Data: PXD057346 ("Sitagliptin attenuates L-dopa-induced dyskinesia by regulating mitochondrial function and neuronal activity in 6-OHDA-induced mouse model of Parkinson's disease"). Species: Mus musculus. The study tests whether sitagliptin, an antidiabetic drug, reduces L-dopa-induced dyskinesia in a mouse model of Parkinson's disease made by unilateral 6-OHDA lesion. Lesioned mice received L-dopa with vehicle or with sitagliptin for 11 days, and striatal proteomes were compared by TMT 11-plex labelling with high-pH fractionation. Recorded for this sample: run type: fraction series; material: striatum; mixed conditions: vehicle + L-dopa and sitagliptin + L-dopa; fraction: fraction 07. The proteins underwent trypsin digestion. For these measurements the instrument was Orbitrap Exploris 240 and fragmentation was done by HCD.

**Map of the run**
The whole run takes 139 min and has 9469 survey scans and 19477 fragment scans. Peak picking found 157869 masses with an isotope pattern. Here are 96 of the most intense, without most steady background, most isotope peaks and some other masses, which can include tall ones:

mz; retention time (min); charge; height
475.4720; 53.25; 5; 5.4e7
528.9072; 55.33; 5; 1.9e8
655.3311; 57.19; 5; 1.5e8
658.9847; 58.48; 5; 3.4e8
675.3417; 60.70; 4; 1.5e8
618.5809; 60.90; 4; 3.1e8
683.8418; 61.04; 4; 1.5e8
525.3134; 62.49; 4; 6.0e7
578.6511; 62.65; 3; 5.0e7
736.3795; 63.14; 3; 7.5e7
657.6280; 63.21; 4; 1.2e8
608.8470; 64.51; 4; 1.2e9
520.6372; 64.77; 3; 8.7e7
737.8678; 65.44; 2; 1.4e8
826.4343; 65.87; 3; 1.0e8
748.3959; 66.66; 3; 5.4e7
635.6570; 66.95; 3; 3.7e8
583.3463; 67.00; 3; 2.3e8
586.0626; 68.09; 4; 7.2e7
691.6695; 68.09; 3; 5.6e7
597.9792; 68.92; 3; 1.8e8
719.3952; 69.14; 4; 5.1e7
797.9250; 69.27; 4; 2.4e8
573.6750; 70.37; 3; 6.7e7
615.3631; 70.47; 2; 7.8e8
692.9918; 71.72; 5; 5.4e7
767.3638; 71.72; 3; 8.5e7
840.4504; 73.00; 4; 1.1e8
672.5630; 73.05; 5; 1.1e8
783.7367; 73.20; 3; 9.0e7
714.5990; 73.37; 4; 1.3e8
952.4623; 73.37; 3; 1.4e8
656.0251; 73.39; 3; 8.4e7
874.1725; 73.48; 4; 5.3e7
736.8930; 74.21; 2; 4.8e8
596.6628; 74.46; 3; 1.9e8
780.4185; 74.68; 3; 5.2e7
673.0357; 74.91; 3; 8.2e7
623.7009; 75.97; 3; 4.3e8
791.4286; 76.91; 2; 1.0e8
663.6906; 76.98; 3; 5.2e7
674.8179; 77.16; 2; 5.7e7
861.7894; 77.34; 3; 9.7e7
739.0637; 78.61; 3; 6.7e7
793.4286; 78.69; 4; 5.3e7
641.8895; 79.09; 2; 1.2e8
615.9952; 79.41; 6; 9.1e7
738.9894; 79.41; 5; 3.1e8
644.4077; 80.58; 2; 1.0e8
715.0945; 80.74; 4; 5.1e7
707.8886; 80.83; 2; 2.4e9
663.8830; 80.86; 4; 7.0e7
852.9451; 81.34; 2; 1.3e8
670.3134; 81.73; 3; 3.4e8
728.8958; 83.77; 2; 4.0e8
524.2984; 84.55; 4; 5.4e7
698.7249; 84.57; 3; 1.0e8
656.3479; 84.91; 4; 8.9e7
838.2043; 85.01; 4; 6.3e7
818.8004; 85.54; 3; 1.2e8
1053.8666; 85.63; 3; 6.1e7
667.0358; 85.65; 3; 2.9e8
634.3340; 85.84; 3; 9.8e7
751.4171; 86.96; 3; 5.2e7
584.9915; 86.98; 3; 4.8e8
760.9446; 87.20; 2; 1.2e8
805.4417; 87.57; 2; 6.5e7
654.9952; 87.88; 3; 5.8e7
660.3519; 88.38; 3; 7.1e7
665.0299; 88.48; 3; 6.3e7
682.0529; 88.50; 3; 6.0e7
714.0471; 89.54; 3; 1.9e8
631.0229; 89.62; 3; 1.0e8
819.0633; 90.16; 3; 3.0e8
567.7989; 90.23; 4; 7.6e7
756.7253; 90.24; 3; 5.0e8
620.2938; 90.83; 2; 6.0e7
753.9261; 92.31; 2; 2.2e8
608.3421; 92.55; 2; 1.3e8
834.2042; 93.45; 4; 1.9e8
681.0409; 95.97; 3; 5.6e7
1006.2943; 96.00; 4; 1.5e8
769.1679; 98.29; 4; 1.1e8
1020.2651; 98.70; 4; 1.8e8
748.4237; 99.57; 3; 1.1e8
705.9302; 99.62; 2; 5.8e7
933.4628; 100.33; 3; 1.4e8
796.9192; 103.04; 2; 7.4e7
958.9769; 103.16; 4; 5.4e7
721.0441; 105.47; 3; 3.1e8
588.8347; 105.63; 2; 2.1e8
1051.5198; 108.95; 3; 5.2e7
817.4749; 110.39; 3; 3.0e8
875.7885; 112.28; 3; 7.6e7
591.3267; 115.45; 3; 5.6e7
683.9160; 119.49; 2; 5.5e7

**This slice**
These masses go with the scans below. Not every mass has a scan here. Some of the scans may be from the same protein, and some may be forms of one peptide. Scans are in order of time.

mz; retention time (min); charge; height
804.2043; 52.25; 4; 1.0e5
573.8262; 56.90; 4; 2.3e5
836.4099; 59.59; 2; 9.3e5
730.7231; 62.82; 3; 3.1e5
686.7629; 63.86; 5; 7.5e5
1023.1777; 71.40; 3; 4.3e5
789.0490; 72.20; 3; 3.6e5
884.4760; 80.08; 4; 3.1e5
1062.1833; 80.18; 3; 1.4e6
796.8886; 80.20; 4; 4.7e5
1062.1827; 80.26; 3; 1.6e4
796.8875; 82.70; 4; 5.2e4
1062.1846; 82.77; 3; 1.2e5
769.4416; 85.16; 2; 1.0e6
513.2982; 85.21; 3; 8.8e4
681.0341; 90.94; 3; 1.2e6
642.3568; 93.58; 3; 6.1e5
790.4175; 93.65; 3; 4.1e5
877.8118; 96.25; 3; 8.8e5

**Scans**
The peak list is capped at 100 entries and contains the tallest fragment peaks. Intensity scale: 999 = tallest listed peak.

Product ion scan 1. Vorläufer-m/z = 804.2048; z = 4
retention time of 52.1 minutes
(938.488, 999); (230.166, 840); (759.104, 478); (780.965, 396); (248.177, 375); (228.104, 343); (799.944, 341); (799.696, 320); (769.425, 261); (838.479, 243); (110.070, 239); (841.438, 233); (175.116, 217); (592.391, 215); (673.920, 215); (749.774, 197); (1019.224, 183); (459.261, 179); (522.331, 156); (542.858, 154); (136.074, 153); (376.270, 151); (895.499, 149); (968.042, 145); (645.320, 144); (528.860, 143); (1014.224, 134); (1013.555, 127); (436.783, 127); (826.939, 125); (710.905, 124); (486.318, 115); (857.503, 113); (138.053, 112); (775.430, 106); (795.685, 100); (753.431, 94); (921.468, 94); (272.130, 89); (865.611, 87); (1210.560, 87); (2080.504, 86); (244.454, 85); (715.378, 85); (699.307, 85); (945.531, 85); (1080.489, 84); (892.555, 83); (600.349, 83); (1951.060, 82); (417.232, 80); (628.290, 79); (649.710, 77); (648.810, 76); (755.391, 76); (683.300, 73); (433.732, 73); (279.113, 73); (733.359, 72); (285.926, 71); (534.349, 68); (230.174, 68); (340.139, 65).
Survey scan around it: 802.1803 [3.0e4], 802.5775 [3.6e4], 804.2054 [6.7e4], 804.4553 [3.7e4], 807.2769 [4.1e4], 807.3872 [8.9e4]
Candidates: {"[TMT6plex]-RK[TMT6plex]EVIVYVDDNQK[TMT6plex]PPVGEGLNR selected as M+1": "99%"}
Peak labels: 136.074 imm. Y | 175.116 y1 | 230.166 cleaved tag | 272.130 y2-NH3 | 436.783 b3^2+ | 459.261 y4 | 486.318 b4^2+ | 534.349 b5-NH3^2+ | 542.858 b5^2+ | 592.391 b6^2+ | 628.290 y6-NH3 | 645.320 y6 | 673.920 b7^2+ | 715.378 int. DNQK[TMT6plex] | 759.104 b13^3+ | 769.425 y12^2+ | 780.965 b9^2+ | 799.696 parent-NH3^4+ | 799.944 parent-NH3^4+ 13C | 826.939 y13^2+ | 838.479 b10^2+ | 841.438 y8 | 895.499 b11^2+ | 921.468 y9-NH3 | 938.488 y9 | 1013.555 b21^3+

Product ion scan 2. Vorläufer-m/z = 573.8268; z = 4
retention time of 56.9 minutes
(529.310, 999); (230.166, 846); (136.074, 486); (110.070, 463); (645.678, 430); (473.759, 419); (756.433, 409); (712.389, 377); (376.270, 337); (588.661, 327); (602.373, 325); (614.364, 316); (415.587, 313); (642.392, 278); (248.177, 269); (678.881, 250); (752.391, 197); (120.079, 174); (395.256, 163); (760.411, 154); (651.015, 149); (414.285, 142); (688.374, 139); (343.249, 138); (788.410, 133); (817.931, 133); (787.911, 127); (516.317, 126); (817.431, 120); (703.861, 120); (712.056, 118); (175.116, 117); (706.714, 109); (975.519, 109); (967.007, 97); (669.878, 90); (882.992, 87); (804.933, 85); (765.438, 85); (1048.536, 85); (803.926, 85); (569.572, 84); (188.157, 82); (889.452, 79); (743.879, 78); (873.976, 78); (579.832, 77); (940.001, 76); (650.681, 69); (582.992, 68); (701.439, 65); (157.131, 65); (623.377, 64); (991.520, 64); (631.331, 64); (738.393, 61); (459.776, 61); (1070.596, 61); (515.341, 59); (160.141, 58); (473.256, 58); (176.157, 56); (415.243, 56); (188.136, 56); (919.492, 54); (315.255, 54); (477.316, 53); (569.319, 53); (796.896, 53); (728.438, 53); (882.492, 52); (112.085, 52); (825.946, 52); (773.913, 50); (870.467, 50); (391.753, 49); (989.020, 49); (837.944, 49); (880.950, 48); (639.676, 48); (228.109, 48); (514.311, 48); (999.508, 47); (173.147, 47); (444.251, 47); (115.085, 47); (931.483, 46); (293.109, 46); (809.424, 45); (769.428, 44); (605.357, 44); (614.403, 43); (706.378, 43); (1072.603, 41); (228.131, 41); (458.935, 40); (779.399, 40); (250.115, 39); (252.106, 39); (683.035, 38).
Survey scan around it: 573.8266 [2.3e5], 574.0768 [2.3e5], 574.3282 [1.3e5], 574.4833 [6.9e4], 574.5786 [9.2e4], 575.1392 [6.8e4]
Candidates: {"[TMT6plex]-LADINYEGRLEAVSRK[TMT6plex]": "99%"}
Peak labels: 112.085 imm. R-NH3 | 136.074 imm. Y | 228.131 int. IN | 230.166 cleaved tag | 293.109 int. YE | 315.255 a1 | 343.249 b1 | 376.270 y1 | 395.256 y5^2+ | 414.285 b2 | 415.587 y9^3+ | 459.776 y6^2+ | 515.341 y2-NH3 | 516.317 y7^2+ | 529.310 b3 | 569.319 parent-H2O^4+ | 569.572 parent-NH3^4+ | 588.661 y13^3+ | 602.373 y3-NH3 | 614.364 y9-NH3^2+ | 631.331 b9^2+ | 639.676 b15^3+ | 642.392 b4 | 650.681 y15^3+ | 651.015 y15^3+ 13C | 678.881 y10-NH3^2+ | 701.439 y4-NH3 | 728.438 a5 | 743.879 b11-NH3^2+ | 752.391 b11^2+ | 756.433 b5 | 760.411 y11-NH3^2+ | 779.399 b12-NH3^2+ | 787.911 b12^2+ | 788.410 b12^2+ 13C | 817.431 y12-NH3^2+ | 817.931 y12-NH3^2+ 13C | 825.946 y12^2+ | 873.976 y13-NH3^2+ | 882.492 y13^2+ | 882.992 y13^2+ 13C | 919.492 b6 | 931.483 y14-NH3^2+ | 940.001 y14^2+ | 967.007 y15-NH3^2+ | 975.519 y15^2+ | 1048.536 b7

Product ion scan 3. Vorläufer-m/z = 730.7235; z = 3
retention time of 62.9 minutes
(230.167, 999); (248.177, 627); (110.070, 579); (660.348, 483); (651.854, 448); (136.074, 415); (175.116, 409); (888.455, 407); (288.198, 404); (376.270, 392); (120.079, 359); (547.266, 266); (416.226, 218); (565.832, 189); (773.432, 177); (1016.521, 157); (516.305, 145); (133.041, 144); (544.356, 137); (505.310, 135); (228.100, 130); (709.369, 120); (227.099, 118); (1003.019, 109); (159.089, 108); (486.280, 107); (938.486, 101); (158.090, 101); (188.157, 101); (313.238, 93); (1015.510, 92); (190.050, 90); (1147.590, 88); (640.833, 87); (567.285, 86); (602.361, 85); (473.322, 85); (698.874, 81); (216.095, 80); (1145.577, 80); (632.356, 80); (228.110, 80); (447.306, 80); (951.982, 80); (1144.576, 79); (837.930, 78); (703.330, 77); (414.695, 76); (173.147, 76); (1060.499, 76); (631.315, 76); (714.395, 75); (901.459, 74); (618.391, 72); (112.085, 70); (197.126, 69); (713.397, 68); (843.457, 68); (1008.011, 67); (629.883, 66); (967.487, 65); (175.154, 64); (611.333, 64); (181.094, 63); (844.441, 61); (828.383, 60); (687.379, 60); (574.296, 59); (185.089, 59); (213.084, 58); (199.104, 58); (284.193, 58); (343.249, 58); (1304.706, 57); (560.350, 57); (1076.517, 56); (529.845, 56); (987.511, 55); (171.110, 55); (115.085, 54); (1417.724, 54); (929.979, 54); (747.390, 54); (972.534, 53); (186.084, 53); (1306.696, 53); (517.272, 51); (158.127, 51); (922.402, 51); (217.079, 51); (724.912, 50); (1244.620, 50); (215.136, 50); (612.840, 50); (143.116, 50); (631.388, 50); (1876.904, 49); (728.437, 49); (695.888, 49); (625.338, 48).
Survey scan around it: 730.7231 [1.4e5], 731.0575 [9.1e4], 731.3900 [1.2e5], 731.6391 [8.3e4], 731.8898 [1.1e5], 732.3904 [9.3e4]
Candidates: {"[TMT6plex]-GEMLLN[Deamidated]GDK[TMT6plex]QEVEIR": "99%"}
Peak labels: 112.085 imm. R-NH3 | 158.090 y1-NH3 | 175.116 y1 | 230.167 cleaved tag | 288.198 y2 | 416.226 b2 | 516.305 y4 | 547.266 b3 | 565.832 y7^2+ | 632.356 a4 | 651.854 y9^2+ | 660.348 b4 | 709.369 y10^2+ | 773.432 b5 | 837.930 b11^2+ | 888.455 b6 | 951.982 b13^2+ | 1060.499 b8 | 1417.724 y10

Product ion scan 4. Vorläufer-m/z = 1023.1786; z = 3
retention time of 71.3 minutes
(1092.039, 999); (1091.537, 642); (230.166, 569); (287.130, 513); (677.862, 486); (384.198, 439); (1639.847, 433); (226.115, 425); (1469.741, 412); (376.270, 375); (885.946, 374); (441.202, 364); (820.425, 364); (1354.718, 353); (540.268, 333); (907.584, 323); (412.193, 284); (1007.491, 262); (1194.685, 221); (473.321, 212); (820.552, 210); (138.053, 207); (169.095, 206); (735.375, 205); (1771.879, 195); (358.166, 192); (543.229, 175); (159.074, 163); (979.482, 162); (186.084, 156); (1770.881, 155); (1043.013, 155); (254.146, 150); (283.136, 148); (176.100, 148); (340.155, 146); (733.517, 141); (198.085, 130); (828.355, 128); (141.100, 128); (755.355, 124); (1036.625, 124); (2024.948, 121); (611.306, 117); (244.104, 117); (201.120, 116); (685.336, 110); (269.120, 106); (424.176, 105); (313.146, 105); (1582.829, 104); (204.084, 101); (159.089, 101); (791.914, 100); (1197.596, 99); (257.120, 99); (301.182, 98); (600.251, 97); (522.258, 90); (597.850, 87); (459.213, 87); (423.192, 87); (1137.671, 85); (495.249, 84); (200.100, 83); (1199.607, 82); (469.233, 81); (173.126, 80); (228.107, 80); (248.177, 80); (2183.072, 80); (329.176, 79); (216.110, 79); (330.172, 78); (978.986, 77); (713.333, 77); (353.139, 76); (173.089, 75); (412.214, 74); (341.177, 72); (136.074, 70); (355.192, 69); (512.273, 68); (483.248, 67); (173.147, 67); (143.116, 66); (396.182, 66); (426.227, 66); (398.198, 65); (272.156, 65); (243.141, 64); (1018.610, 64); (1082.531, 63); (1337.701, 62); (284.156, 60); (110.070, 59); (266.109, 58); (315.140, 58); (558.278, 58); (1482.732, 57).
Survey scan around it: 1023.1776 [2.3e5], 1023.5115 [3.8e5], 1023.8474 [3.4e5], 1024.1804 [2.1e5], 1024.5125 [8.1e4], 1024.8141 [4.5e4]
Candidates: unknown

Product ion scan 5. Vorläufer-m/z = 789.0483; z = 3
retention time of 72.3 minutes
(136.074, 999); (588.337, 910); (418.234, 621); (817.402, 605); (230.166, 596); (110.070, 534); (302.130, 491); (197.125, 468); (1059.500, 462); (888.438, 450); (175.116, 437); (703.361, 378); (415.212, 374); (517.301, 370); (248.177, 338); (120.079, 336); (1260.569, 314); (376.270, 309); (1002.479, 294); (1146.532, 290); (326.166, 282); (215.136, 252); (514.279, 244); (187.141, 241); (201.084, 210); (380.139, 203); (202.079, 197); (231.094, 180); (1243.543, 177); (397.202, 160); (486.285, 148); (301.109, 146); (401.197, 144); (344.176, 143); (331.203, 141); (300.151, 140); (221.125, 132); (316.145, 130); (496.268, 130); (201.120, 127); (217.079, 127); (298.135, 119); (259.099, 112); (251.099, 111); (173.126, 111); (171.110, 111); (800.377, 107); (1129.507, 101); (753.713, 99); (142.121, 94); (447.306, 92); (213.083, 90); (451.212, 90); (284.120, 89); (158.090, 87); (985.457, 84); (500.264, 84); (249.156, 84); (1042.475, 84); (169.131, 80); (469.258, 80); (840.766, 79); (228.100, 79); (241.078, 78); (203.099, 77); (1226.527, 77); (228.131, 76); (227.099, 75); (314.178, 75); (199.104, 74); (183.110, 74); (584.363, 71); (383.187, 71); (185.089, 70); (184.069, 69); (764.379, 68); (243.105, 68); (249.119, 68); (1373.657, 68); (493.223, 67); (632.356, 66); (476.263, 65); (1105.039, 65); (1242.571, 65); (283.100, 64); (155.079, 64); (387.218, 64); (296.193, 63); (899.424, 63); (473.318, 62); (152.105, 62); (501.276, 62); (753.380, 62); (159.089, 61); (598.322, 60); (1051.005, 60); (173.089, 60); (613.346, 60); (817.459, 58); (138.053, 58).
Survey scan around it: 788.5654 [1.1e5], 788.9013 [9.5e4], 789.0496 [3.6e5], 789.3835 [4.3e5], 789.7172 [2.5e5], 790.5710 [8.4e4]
Candidates: {"LTEAVVTDYLNSGNANDAVSGVR": "99%"}
Peak labels: 136.074 imm. Y | 158.090 y1-NH3 | 171.110 int. AV | 173.089 int. EA-CO | 173.126 int. VT-CO | 175.116 y1 | 183.110 int. VT-H2O | 184.069 int. NS-H2O | 187.141 a2 | 197.125 b2-H2O | 201.084 int. EA | 201.120 int. VT | 202.079 int. NS | 203.099 int. TE-CO | 213.083 int. TE-H2O | 215.136 b2 | 217.079 int. TD | 228.131 int. LN | 231.094 int. TE | 243.105 int. GNA | 259.099 int. NSG | 284.120 int. TEA-H2O | 298.135 int. VTD-H2O | 300.151 int. EAV | 301.109 int. AND | 302.130 int. TEA | 314.178 y3-NH3 | 316.145 int. VTD | 326.166 b3-H2O | 331.203 y3 | 344.176 b3 | 380.139 int. TDY | 387.218 a4 | 397.202 b4-H2O | 401.197 int. TEAV | 415.212 b4 | 418.234 y4 | 486.285 a5 | 493.223 int. TDYL | 496.268 b5-H2O | 514.279 b5 | 517.301 y5 | 588.337 y6 | 613.346 b6 | 703.361 y7 | 800.377 y8-NH3 | 817.402 y8 | 888.438 y9 | 985.457 y10-NH3 | 1002.479 y10 | 1042.475 y11-NH3 | 1059.500 y11 | 1129.507 y12-NH3 | 1146.532 y12 | 1242.571 y13-H2O | 1243.543 y13-NH3 | 1260.569 y13 | 1373.657 y14

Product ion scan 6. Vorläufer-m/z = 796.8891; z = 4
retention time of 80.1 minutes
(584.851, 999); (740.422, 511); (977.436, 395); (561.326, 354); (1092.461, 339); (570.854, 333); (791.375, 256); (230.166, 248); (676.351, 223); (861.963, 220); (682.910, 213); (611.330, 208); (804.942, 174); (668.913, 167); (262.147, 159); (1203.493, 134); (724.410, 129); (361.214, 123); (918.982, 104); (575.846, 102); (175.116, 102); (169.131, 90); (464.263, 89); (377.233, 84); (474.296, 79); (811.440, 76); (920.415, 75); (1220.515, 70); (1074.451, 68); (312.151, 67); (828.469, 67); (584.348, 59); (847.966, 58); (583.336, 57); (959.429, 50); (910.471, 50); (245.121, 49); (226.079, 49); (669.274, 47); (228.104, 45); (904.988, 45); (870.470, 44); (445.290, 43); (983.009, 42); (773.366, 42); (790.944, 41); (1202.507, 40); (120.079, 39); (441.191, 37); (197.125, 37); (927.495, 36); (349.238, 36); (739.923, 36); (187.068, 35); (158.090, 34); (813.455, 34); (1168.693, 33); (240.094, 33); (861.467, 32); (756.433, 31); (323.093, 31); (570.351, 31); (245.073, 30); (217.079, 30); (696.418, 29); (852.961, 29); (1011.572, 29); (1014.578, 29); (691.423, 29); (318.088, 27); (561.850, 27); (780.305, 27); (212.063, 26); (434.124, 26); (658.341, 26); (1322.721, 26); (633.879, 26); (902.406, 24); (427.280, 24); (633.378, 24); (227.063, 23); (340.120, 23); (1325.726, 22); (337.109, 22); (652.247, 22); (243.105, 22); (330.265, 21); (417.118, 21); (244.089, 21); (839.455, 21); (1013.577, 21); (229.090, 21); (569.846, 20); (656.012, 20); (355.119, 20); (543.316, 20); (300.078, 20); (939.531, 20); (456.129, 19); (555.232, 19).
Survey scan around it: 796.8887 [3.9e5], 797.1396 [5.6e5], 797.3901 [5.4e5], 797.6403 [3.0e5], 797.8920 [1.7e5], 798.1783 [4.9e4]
Candidates: {"[TMT6plex]-FSFLSK[TMT6plex]PVDENNQQDGEDDSLVSR": "99%"}
Peak labels: 120.079 imm. F | 158.090 y1-NH3 | 169.131 int. PV-CO | 175.116 y1 | 187.068 int. GE | 197.125 int. PV | 217.079 int. DE-CO | 226.079 int. EN-H2O | 227.063 int. DE-H2O | 229.090 int. NN | 230.166 cleaved tag | 243.105 int. NQ | 244.089 int. EN | 245.073 int. DE | 245.121 y2-NH3 | 262.147 y2 | 300.078 int. DDS-H2O | 312.151 int. PVD | 318.088 int. DDS | 349.238 a1 | 361.214 y3 | 377.233 b1 | 417.118 int. DGED | 427.280 int. SK[TMT6plex]-H2O | 441.191 int. PVDE | 445.290 int. SK[TMT6plex] | 464.263 b2 | 474.296 y4 | 543.316 y5-H2O | 555.232 int. PVDEN | 561.326 y5 | 575.846 b6-H2O^2+ | 583.336 a3 | 584.851 b6^2+ | 611.330 b3 | 633.378 b7^2+ | 633.879 b7^2+ 13C | 658.341 y6-H2O | 669.274 int. PVDENN | 676.351 y6 | 682.910 b8^2+ | 696.418 a4 | 724.410 b4 | 740.422 b9^2+ | 773.366 y7-H2O | 791.375 y7 | 804.942 b10^2+ | 811.440 b5 | 852.961 b11-H2O^2+ | 861.963 b11^2+ | 902.406 y8-H2O | 910.471 b12-NH3^2+ | 918.982 b12^2+ | 920.415 y8 | 959.429 y9-H2O | 977.436 y9 | 983.009 b13^2+ | 1074.451 y10-H2O | 1092.461 y10 | 1168.693 b6 | 1202.507 y11-H2O | 1203.493 y11-NH3 | 1220.515 y11

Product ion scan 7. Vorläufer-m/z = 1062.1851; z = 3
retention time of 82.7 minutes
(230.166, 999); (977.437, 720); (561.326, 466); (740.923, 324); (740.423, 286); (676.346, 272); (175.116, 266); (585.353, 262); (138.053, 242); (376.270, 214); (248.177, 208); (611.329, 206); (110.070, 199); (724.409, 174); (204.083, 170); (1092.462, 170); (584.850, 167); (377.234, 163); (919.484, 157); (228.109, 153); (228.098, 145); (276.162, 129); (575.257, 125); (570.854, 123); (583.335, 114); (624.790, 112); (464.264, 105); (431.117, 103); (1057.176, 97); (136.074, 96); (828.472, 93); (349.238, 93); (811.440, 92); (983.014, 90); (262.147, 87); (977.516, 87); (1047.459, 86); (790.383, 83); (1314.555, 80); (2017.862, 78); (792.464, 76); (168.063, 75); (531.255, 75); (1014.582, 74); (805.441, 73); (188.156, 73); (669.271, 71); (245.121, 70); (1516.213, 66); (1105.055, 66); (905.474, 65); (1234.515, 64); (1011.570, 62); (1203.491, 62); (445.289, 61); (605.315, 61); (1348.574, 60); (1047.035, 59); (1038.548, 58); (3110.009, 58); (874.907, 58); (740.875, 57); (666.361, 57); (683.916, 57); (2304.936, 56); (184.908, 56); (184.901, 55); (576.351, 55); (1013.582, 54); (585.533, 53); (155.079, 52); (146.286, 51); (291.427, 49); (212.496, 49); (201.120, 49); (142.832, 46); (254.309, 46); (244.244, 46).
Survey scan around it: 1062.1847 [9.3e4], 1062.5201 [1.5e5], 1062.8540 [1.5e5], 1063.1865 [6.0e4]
Same neutral mass as scan 6, at another charge, but 3 min later. Recurring here: scan 6's b9^2+, b13^2+, y1, y2, y5, y6, y9 and y10.
Candidates: {"[TMT6plex]-FSFLSK[TMT6plex]PVDENNQQDGEDDSLVSR": "99%"}
Peak labels: 175.116 y1 | 230.166 cleaved tag | 245.121 y2-NH3 | 262.147 y2 | 349.238 a1 | 377.234 b1 | 464.264 b2 | 561.326 y5 | 583.335 a3 | 584.850 b6^2+ | 611.329 b3 | 669.271 int. PVDENN | 676.346 y6 | 724.409 b4 | 740.423 b9^2+ | 740.923 b9^2+ 13C | 811.440 b5 | 977.437 y9 | 983.014 b13^2+ | 1047.035 b14^2+ | 1092.462 y10 | 1203.491 y11-NH3 | 1348.574 y12

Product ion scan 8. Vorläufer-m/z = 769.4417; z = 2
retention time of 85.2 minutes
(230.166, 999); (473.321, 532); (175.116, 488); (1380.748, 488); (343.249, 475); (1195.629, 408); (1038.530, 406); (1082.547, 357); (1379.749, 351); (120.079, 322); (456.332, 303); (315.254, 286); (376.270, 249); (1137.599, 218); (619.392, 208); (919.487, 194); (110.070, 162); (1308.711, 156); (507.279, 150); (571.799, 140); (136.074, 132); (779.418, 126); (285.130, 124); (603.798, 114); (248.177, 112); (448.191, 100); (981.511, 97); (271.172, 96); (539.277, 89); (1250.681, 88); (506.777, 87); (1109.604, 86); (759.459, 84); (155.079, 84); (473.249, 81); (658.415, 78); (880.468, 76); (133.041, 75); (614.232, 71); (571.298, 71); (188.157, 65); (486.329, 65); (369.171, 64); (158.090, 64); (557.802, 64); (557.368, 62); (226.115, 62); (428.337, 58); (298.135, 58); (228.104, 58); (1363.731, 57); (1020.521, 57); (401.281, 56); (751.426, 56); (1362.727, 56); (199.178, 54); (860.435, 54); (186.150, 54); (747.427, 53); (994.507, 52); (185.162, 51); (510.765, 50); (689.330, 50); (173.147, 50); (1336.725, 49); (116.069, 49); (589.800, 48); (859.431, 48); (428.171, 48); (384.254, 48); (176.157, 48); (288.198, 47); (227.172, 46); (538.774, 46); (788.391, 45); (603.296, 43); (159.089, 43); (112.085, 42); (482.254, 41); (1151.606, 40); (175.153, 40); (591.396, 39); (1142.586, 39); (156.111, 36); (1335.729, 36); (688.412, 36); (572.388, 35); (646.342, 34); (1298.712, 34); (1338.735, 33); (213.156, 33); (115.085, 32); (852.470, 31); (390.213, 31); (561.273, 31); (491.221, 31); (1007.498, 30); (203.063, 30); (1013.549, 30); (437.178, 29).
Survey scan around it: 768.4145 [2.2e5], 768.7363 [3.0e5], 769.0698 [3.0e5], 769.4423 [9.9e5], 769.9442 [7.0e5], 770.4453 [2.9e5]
Candidates: {"[TMT6plex]-LLYC[Carbamidomethyl]TTGVLLR": "99%"}
Peak labels: 112.085 imm. R-NH3 | 133.041 imm. C(cam) | 136.074 imm. Y | 158.090 y1-NH3 | 175.116 y1 | 230.166 cleaved tag | 271.172 y2-NH3 | 288.198 y2 | 315.254 a1 | 343.249 b1 | 384.254 y3-NH3 | 401.281 y3 | 428.337 a2 | 437.178 int. LYC[Carbamidomethyl] | 456.332 b2 | 557.368 y5 | 589.800 y10-NH3^2+ | 591.396 a3 | 619.392 b3 | 658.415 y6 | 751.426 a4 | 759.459 y7 | 779.418 b4 | 852.470 a5 | 880.468 b5 | 919.487 y8 | 981.511 b6 | 1020.521 b7-H2O | 1038.530 b7 | 1082.547 y9 | 1109.604 a8 | 1137.599 b8 | 1195.629 y10 | 1250.681 b9

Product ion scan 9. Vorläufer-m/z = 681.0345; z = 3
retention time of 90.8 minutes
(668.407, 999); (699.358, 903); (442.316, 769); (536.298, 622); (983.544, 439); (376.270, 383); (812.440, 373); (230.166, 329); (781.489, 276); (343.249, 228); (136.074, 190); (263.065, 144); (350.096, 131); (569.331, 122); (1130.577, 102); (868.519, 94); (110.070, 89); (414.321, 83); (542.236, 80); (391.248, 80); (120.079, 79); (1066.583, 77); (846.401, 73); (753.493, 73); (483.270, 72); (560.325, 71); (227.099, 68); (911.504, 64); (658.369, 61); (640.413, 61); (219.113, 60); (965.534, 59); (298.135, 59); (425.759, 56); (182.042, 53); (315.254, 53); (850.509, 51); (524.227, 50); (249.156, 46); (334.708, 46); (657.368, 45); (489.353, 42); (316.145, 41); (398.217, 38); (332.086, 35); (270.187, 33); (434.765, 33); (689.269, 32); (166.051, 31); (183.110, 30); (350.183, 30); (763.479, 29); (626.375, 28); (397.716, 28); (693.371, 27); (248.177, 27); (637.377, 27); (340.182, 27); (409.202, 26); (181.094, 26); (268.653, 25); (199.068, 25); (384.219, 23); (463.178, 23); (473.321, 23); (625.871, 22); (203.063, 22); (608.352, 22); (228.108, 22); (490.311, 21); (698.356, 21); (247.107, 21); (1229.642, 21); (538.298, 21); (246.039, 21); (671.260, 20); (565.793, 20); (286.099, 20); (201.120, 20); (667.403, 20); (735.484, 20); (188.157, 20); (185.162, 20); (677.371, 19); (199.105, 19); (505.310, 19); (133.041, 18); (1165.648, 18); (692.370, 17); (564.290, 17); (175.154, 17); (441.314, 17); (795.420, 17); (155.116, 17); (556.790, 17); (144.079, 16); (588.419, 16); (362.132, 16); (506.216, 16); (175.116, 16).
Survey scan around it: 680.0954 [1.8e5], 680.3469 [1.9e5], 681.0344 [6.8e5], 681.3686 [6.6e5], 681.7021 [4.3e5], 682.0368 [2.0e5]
Candidates: {"[TMT6plex]-LVPELSDM[Oxidation]VIYC[Carbamidomethyl]K[TMT6plex]": "99%"}
Peak labels: 133.041 imm. C(cam) | 136.074 imm. Y | 183.110 int. LS-H2O | 199.105 int. PE-CO | 201.120 int. LS | 203.063 int. SD | 219.113 int. M[Oxidation]V-CO | 227.099 int. PE | 230.166 cleaved tag | 247.107 int. M[Oxidation]V | 263.065 int. DM[Oxidation] | 268.653 y2^2+ | 298.135 int. LSD-H2O | 315.254 a1 | 316.145 int. LSD | 332.086 int. SDM[Oxidation]-H2O | 340.182 int. PEL | 343.249 b1 | 350.096 int. SDM[Oxidation] | 350.183 y3^2+ | 362.132 int. DM[Oxidation]V | 376.270 y1 | 414.321 a2 | 442.316 b2 | 463.178 int. LSDM[Oxidation] | 536.298 y2 | 542.236 int. PELSD | 640.413 a4 | 668.407 b4 | 689.269 int. PELSDM[Oxidation] | 699.358 y3 | 753.493 a5 | 763.479 b5-H2O | 781.489 b5 | 795.420 y4-NH3 | 812.440 y4 | 850.509 b6-H2O | 868.519 b6 | 911.504 y5 | 965.534 b7-H2O | 983.544 b7 | 1066.583 b8-CH4SO | 1130.577 b8 | 1165.648 b9-CH4SO | 1229.642 b9

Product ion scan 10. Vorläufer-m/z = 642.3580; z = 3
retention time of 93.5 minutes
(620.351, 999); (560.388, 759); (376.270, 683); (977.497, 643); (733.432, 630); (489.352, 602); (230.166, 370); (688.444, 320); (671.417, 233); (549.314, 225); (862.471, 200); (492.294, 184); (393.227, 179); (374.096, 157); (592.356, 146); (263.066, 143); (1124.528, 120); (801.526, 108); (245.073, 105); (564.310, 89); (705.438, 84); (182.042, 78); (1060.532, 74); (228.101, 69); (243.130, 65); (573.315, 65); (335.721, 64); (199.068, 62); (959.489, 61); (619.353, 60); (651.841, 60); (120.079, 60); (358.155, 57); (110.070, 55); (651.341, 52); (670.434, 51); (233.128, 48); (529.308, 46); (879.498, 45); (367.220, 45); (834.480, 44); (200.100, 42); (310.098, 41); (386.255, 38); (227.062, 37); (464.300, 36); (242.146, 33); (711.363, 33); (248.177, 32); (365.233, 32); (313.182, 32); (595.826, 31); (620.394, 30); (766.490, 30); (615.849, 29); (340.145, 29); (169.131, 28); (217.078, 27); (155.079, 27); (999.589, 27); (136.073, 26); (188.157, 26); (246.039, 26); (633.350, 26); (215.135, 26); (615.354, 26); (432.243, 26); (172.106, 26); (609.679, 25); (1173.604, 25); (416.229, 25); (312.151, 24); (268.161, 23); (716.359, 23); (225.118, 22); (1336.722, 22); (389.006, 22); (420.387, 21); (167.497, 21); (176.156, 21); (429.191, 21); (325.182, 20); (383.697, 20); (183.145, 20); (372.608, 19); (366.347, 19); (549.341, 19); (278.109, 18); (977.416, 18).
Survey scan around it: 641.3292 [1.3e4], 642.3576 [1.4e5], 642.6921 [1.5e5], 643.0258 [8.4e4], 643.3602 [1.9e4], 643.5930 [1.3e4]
Candidates: {"[TMT6plex]-YVGALEDM[Oxidation]LQALK[TMT6plex]": "99%"}
Peak labels: 136.073 imm. Y | 172.106 int. QA-CO | 200.100 int. QA | 215.135 int. LE-CO | 217.078 int. ED-CO | 225.118 int. LE-H2O | 227.062 int. ED-H2O | 230.166 cleaved tag | 242.146 int. LQ | 243.130 int. LE | 245.073 int. ED | 263.066 int. DM[Oxidation] | 313.182 int. LQA | 340.145 int. LED-H2O | 358.155 int. LED | 365.233 a1 | 376.270 y1 | 393.227 b1 | 429.191 int. ALED | 464.300 a2 | 489.352 y2 | 492.294 b2 | 549.314 b3 | 560.388 y3 | 592.356 a4 | 620.351 b4 | 670.434 y4-H2O | 671.417 y4-NH3 | 688.444 y4 | 705.438 a5 | 733.432 b5 | 801.526 y5 | 834.480 a6 | 862.471 b6 | 959.489 b7-H2O | 977.497 b7 | 999.589 y7-CH4SO | 1060.532 b8-CH4SO | 1124.528 b8

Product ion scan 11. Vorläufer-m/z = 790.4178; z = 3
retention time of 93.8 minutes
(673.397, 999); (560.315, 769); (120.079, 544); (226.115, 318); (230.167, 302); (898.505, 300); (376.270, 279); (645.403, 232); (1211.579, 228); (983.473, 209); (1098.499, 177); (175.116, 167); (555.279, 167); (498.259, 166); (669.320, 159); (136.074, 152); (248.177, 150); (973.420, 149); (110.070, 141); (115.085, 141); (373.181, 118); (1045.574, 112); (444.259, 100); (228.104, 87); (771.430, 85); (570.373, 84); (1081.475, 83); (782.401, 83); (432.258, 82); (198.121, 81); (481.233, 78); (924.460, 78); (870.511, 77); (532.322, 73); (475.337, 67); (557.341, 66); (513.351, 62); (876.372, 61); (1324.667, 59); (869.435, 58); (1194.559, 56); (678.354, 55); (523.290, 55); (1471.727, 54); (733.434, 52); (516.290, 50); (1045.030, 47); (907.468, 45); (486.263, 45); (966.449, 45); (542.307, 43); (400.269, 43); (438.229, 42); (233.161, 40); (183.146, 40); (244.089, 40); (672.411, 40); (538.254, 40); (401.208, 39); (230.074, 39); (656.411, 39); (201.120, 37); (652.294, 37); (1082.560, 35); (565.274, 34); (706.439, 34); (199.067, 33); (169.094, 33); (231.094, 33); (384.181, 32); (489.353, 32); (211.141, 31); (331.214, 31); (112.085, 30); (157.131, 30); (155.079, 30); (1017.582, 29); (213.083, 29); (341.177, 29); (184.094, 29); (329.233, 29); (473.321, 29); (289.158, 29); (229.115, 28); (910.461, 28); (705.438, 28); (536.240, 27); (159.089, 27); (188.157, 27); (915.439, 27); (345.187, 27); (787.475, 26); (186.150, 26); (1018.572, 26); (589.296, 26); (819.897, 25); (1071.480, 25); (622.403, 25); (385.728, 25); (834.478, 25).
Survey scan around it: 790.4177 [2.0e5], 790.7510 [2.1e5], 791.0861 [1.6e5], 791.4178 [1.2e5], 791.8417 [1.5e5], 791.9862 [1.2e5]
Candidates: {"[TMT6plex]-TTQIPQFILDNSLNGPPER": "99%"}
Peak labels: 112.085 imm. R-NH3 | 120.079 imm. F | 155.079 int. GP | 175.116 y1 | 183.146 int. IP-CO | 198.121 int. PQ-CO | 201.120 int. SL | 211.141 int. IP | 226.115 int. PQ | 229.115 int. LD | 230.074 int. DN | 230.167 cleaved tag | 331.214 b1 | 373.181 int. PQF | 384.181 y3-NH3 | 401.208 y3 | 432.258 b2 | 481.233 y4-NH3 | 486.263 int. IPQF | 498.259 y4 | 532.322 a3 | 538.254 y5-NH3 | 542.307 b3-H2O | 555.279 y5 | 560.315 b3 | 645.403 a4 | 652.294 y6-NH3 | 669.320 y6 | 673.397 b4 | 782.401 y7 | 869.435 y8 | 870.511 a6 | 898.505 b6 | 966.449 y9-NH3 | 983.473 y9 | 1017.582 a7 | 1045.574 b7 | 1081.475 y10-NH3 | 1098.499 y10 | 1194.559 y11-NH3 | 1211.579 y11 | 1324.667 y12 | 1471.727 y13

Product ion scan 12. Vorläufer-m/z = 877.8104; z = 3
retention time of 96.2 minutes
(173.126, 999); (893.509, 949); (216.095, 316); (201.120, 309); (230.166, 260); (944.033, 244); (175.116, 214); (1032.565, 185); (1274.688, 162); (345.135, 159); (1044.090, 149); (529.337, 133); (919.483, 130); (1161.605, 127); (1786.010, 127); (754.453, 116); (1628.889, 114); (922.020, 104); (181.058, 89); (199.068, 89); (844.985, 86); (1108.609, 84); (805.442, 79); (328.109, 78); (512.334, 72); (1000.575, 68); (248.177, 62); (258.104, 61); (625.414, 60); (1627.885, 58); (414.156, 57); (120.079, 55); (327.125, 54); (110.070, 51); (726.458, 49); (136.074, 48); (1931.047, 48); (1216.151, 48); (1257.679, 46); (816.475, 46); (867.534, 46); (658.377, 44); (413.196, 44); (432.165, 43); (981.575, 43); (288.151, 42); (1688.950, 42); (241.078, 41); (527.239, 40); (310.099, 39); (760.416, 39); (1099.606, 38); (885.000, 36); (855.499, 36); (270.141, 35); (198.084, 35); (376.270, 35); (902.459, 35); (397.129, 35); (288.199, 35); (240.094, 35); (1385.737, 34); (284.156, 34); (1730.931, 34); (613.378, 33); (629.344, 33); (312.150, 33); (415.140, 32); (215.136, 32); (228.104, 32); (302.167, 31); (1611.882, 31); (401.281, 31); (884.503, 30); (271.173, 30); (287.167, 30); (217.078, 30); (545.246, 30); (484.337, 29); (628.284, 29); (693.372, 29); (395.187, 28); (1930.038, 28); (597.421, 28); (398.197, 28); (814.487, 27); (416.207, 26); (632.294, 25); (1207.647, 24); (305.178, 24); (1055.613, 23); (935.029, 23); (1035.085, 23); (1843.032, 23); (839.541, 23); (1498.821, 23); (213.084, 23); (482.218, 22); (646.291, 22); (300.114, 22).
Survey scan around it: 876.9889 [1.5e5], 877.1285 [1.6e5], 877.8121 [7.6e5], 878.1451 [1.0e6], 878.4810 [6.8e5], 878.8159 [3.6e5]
Candidates: {"TVSQESLTPGK[TMT6plex]LEINFEQLLR": "99%"}
Peak labels: 120.079 imm. F | 173.126 a2 | 175.116 y1 | 198.084 int. SQ-H2O | 199.068 int. ES-H2O | 201.120 b2 | 215.136 int. LT | 216.095 int. SQ | 217.078 int. ES | 230.166 cleaved tag | 240.094 int. QE-H2O | 258.104 int. QE | 270.141 b3-H2O | 271.173 y2-NH3 | 284.156 int. SLT-H2O | 288.151 b3 | 288.199 y2 | 302.167 int. SLT | 327.125 int. SQE-H2O | 345.135 int. SQE | 398.197 b4-H2O | 401.281 y3 | 416.207 b4 | 432.165 int. SQES | 512.334 int. PGK[TMT6plex] | 527.239 b5-H2O | 529.337 y4 | 545.246 b5 | 613.378 int. TPGK[TMT6plex] | 625.414 int. PGK[TMT6plex]L | 658.377 y5 | 754.453 int. PGK[TMT6plex]LE | 805.442 y6 | 816.475 y11^2+ | 844.985 y12^2+ | 867.534 int. PGK[TMT6plex]LEI | 884.503 y13-H2O^2+ | 885.000 y13-NH3^2+ | 893.509 y13^2+ | 902.459 y7-NH3 | 919.483 y7 | 935.029 y14-H2O^2+ | 944.033 y14^2+ | 1000.575 y15^2+ | 1032.565 y8 | 1035.085 y16-H2O^2+ | 1044.090 y16^2+ | 1099.606 y17-H2O^2+ | 1108.609 y17^2+ | 1161.605 y9 | 1207.647 y19-NH3^2+ | 1216.151 y19^2+ | 1274.688 y10 | 1688.950 y12 | 1786.010 y13

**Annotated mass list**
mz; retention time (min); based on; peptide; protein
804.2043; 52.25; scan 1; [TMT6plex]-RK[TMT6plex]EVIVYVDDNQK[TMT6plex]PPVGEGLNR selected as M+1; Nup98
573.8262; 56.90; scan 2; [TMT6plex]-LADINYEGRLEAVSRK[TMT6plex]; Nup98
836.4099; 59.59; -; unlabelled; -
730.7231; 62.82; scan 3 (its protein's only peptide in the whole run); [TMT6plex]-GEMLLN[Deamidated]GDK[TMT6plex]QEVEIR; QNG1 (rests on one peptide)
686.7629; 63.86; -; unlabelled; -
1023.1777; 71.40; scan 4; unlabelled; -
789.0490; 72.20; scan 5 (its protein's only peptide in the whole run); LTEAVVTDYLNSGNANDAVSGVR; Eif4g2 (rests on one peptide)
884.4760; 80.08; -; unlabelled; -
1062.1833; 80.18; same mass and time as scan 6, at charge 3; [TMT6plex]-FSFLSK[TMT6plex]PVDENNQQDGEDDSLVSR; Nup98
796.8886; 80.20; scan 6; [TMT6plex]-FSFLSK[TMT6plex]PVDENNQQDGEDDSLVSR; Nup98
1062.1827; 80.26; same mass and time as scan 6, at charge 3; [TMT6plex]-FSFLSK[TMT6plex]PVDENNQQDGEDDSLVSR; Nup98
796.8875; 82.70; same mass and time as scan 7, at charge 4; [TMT6plex]-FSFLSK[TMT6plex]PVDENNQQDGEDDSLVSR; Nup98
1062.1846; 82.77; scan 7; [TMT6plex]-FSFLSK[TMT6plex]PVDENNQQDGEDDSLVSR; Nup98
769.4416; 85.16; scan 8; [TMT6plex]-LLYC[Carbamidomethyl]TTGVLLR; Dhx57 (or a close relative)
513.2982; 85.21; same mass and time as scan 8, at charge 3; [TMT6plex]-LLYC[Carbamidomethyl]TTGVLLR; Dhx57 (or a close relative)
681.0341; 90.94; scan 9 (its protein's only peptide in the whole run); [TMT6plex]-LVPELSDM[Oxidation]VIYC[Carbamidomethyl]K[TMT6plex]; Plcd1 (rests on one peptide)
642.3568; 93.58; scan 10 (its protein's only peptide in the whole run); [TMT6plex]-YVGALEDM[Oxidation]LQALK[TMT6plex]; Use1 (rests on one peptide)
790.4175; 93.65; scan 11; [TMT6plex]-TTQIPQFILDNSLNGPPER; Dhx57
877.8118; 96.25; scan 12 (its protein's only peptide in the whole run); TVSQESLTPGK[TMT6plex]LEINFEQLLR; Nexn (rests on one peptide)

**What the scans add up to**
- Scans 1, 2, 6 and 7: 3 peptides of Nuclear pore complex protein Nup98-Nup96 (Nup98, Q6PFD9). These scans cover residues 634-657, 796-817 and 843-858 of its 1816 residues.
- Scans 8 and 11: 2 peptides of Putative ATP-dependent RNA helicase DHX57 (Dhx57, Q6P5D3). These scans cover residues 575-593 and 642-652 of its 1388 residues. 1 of the peptides could also come from a close relative.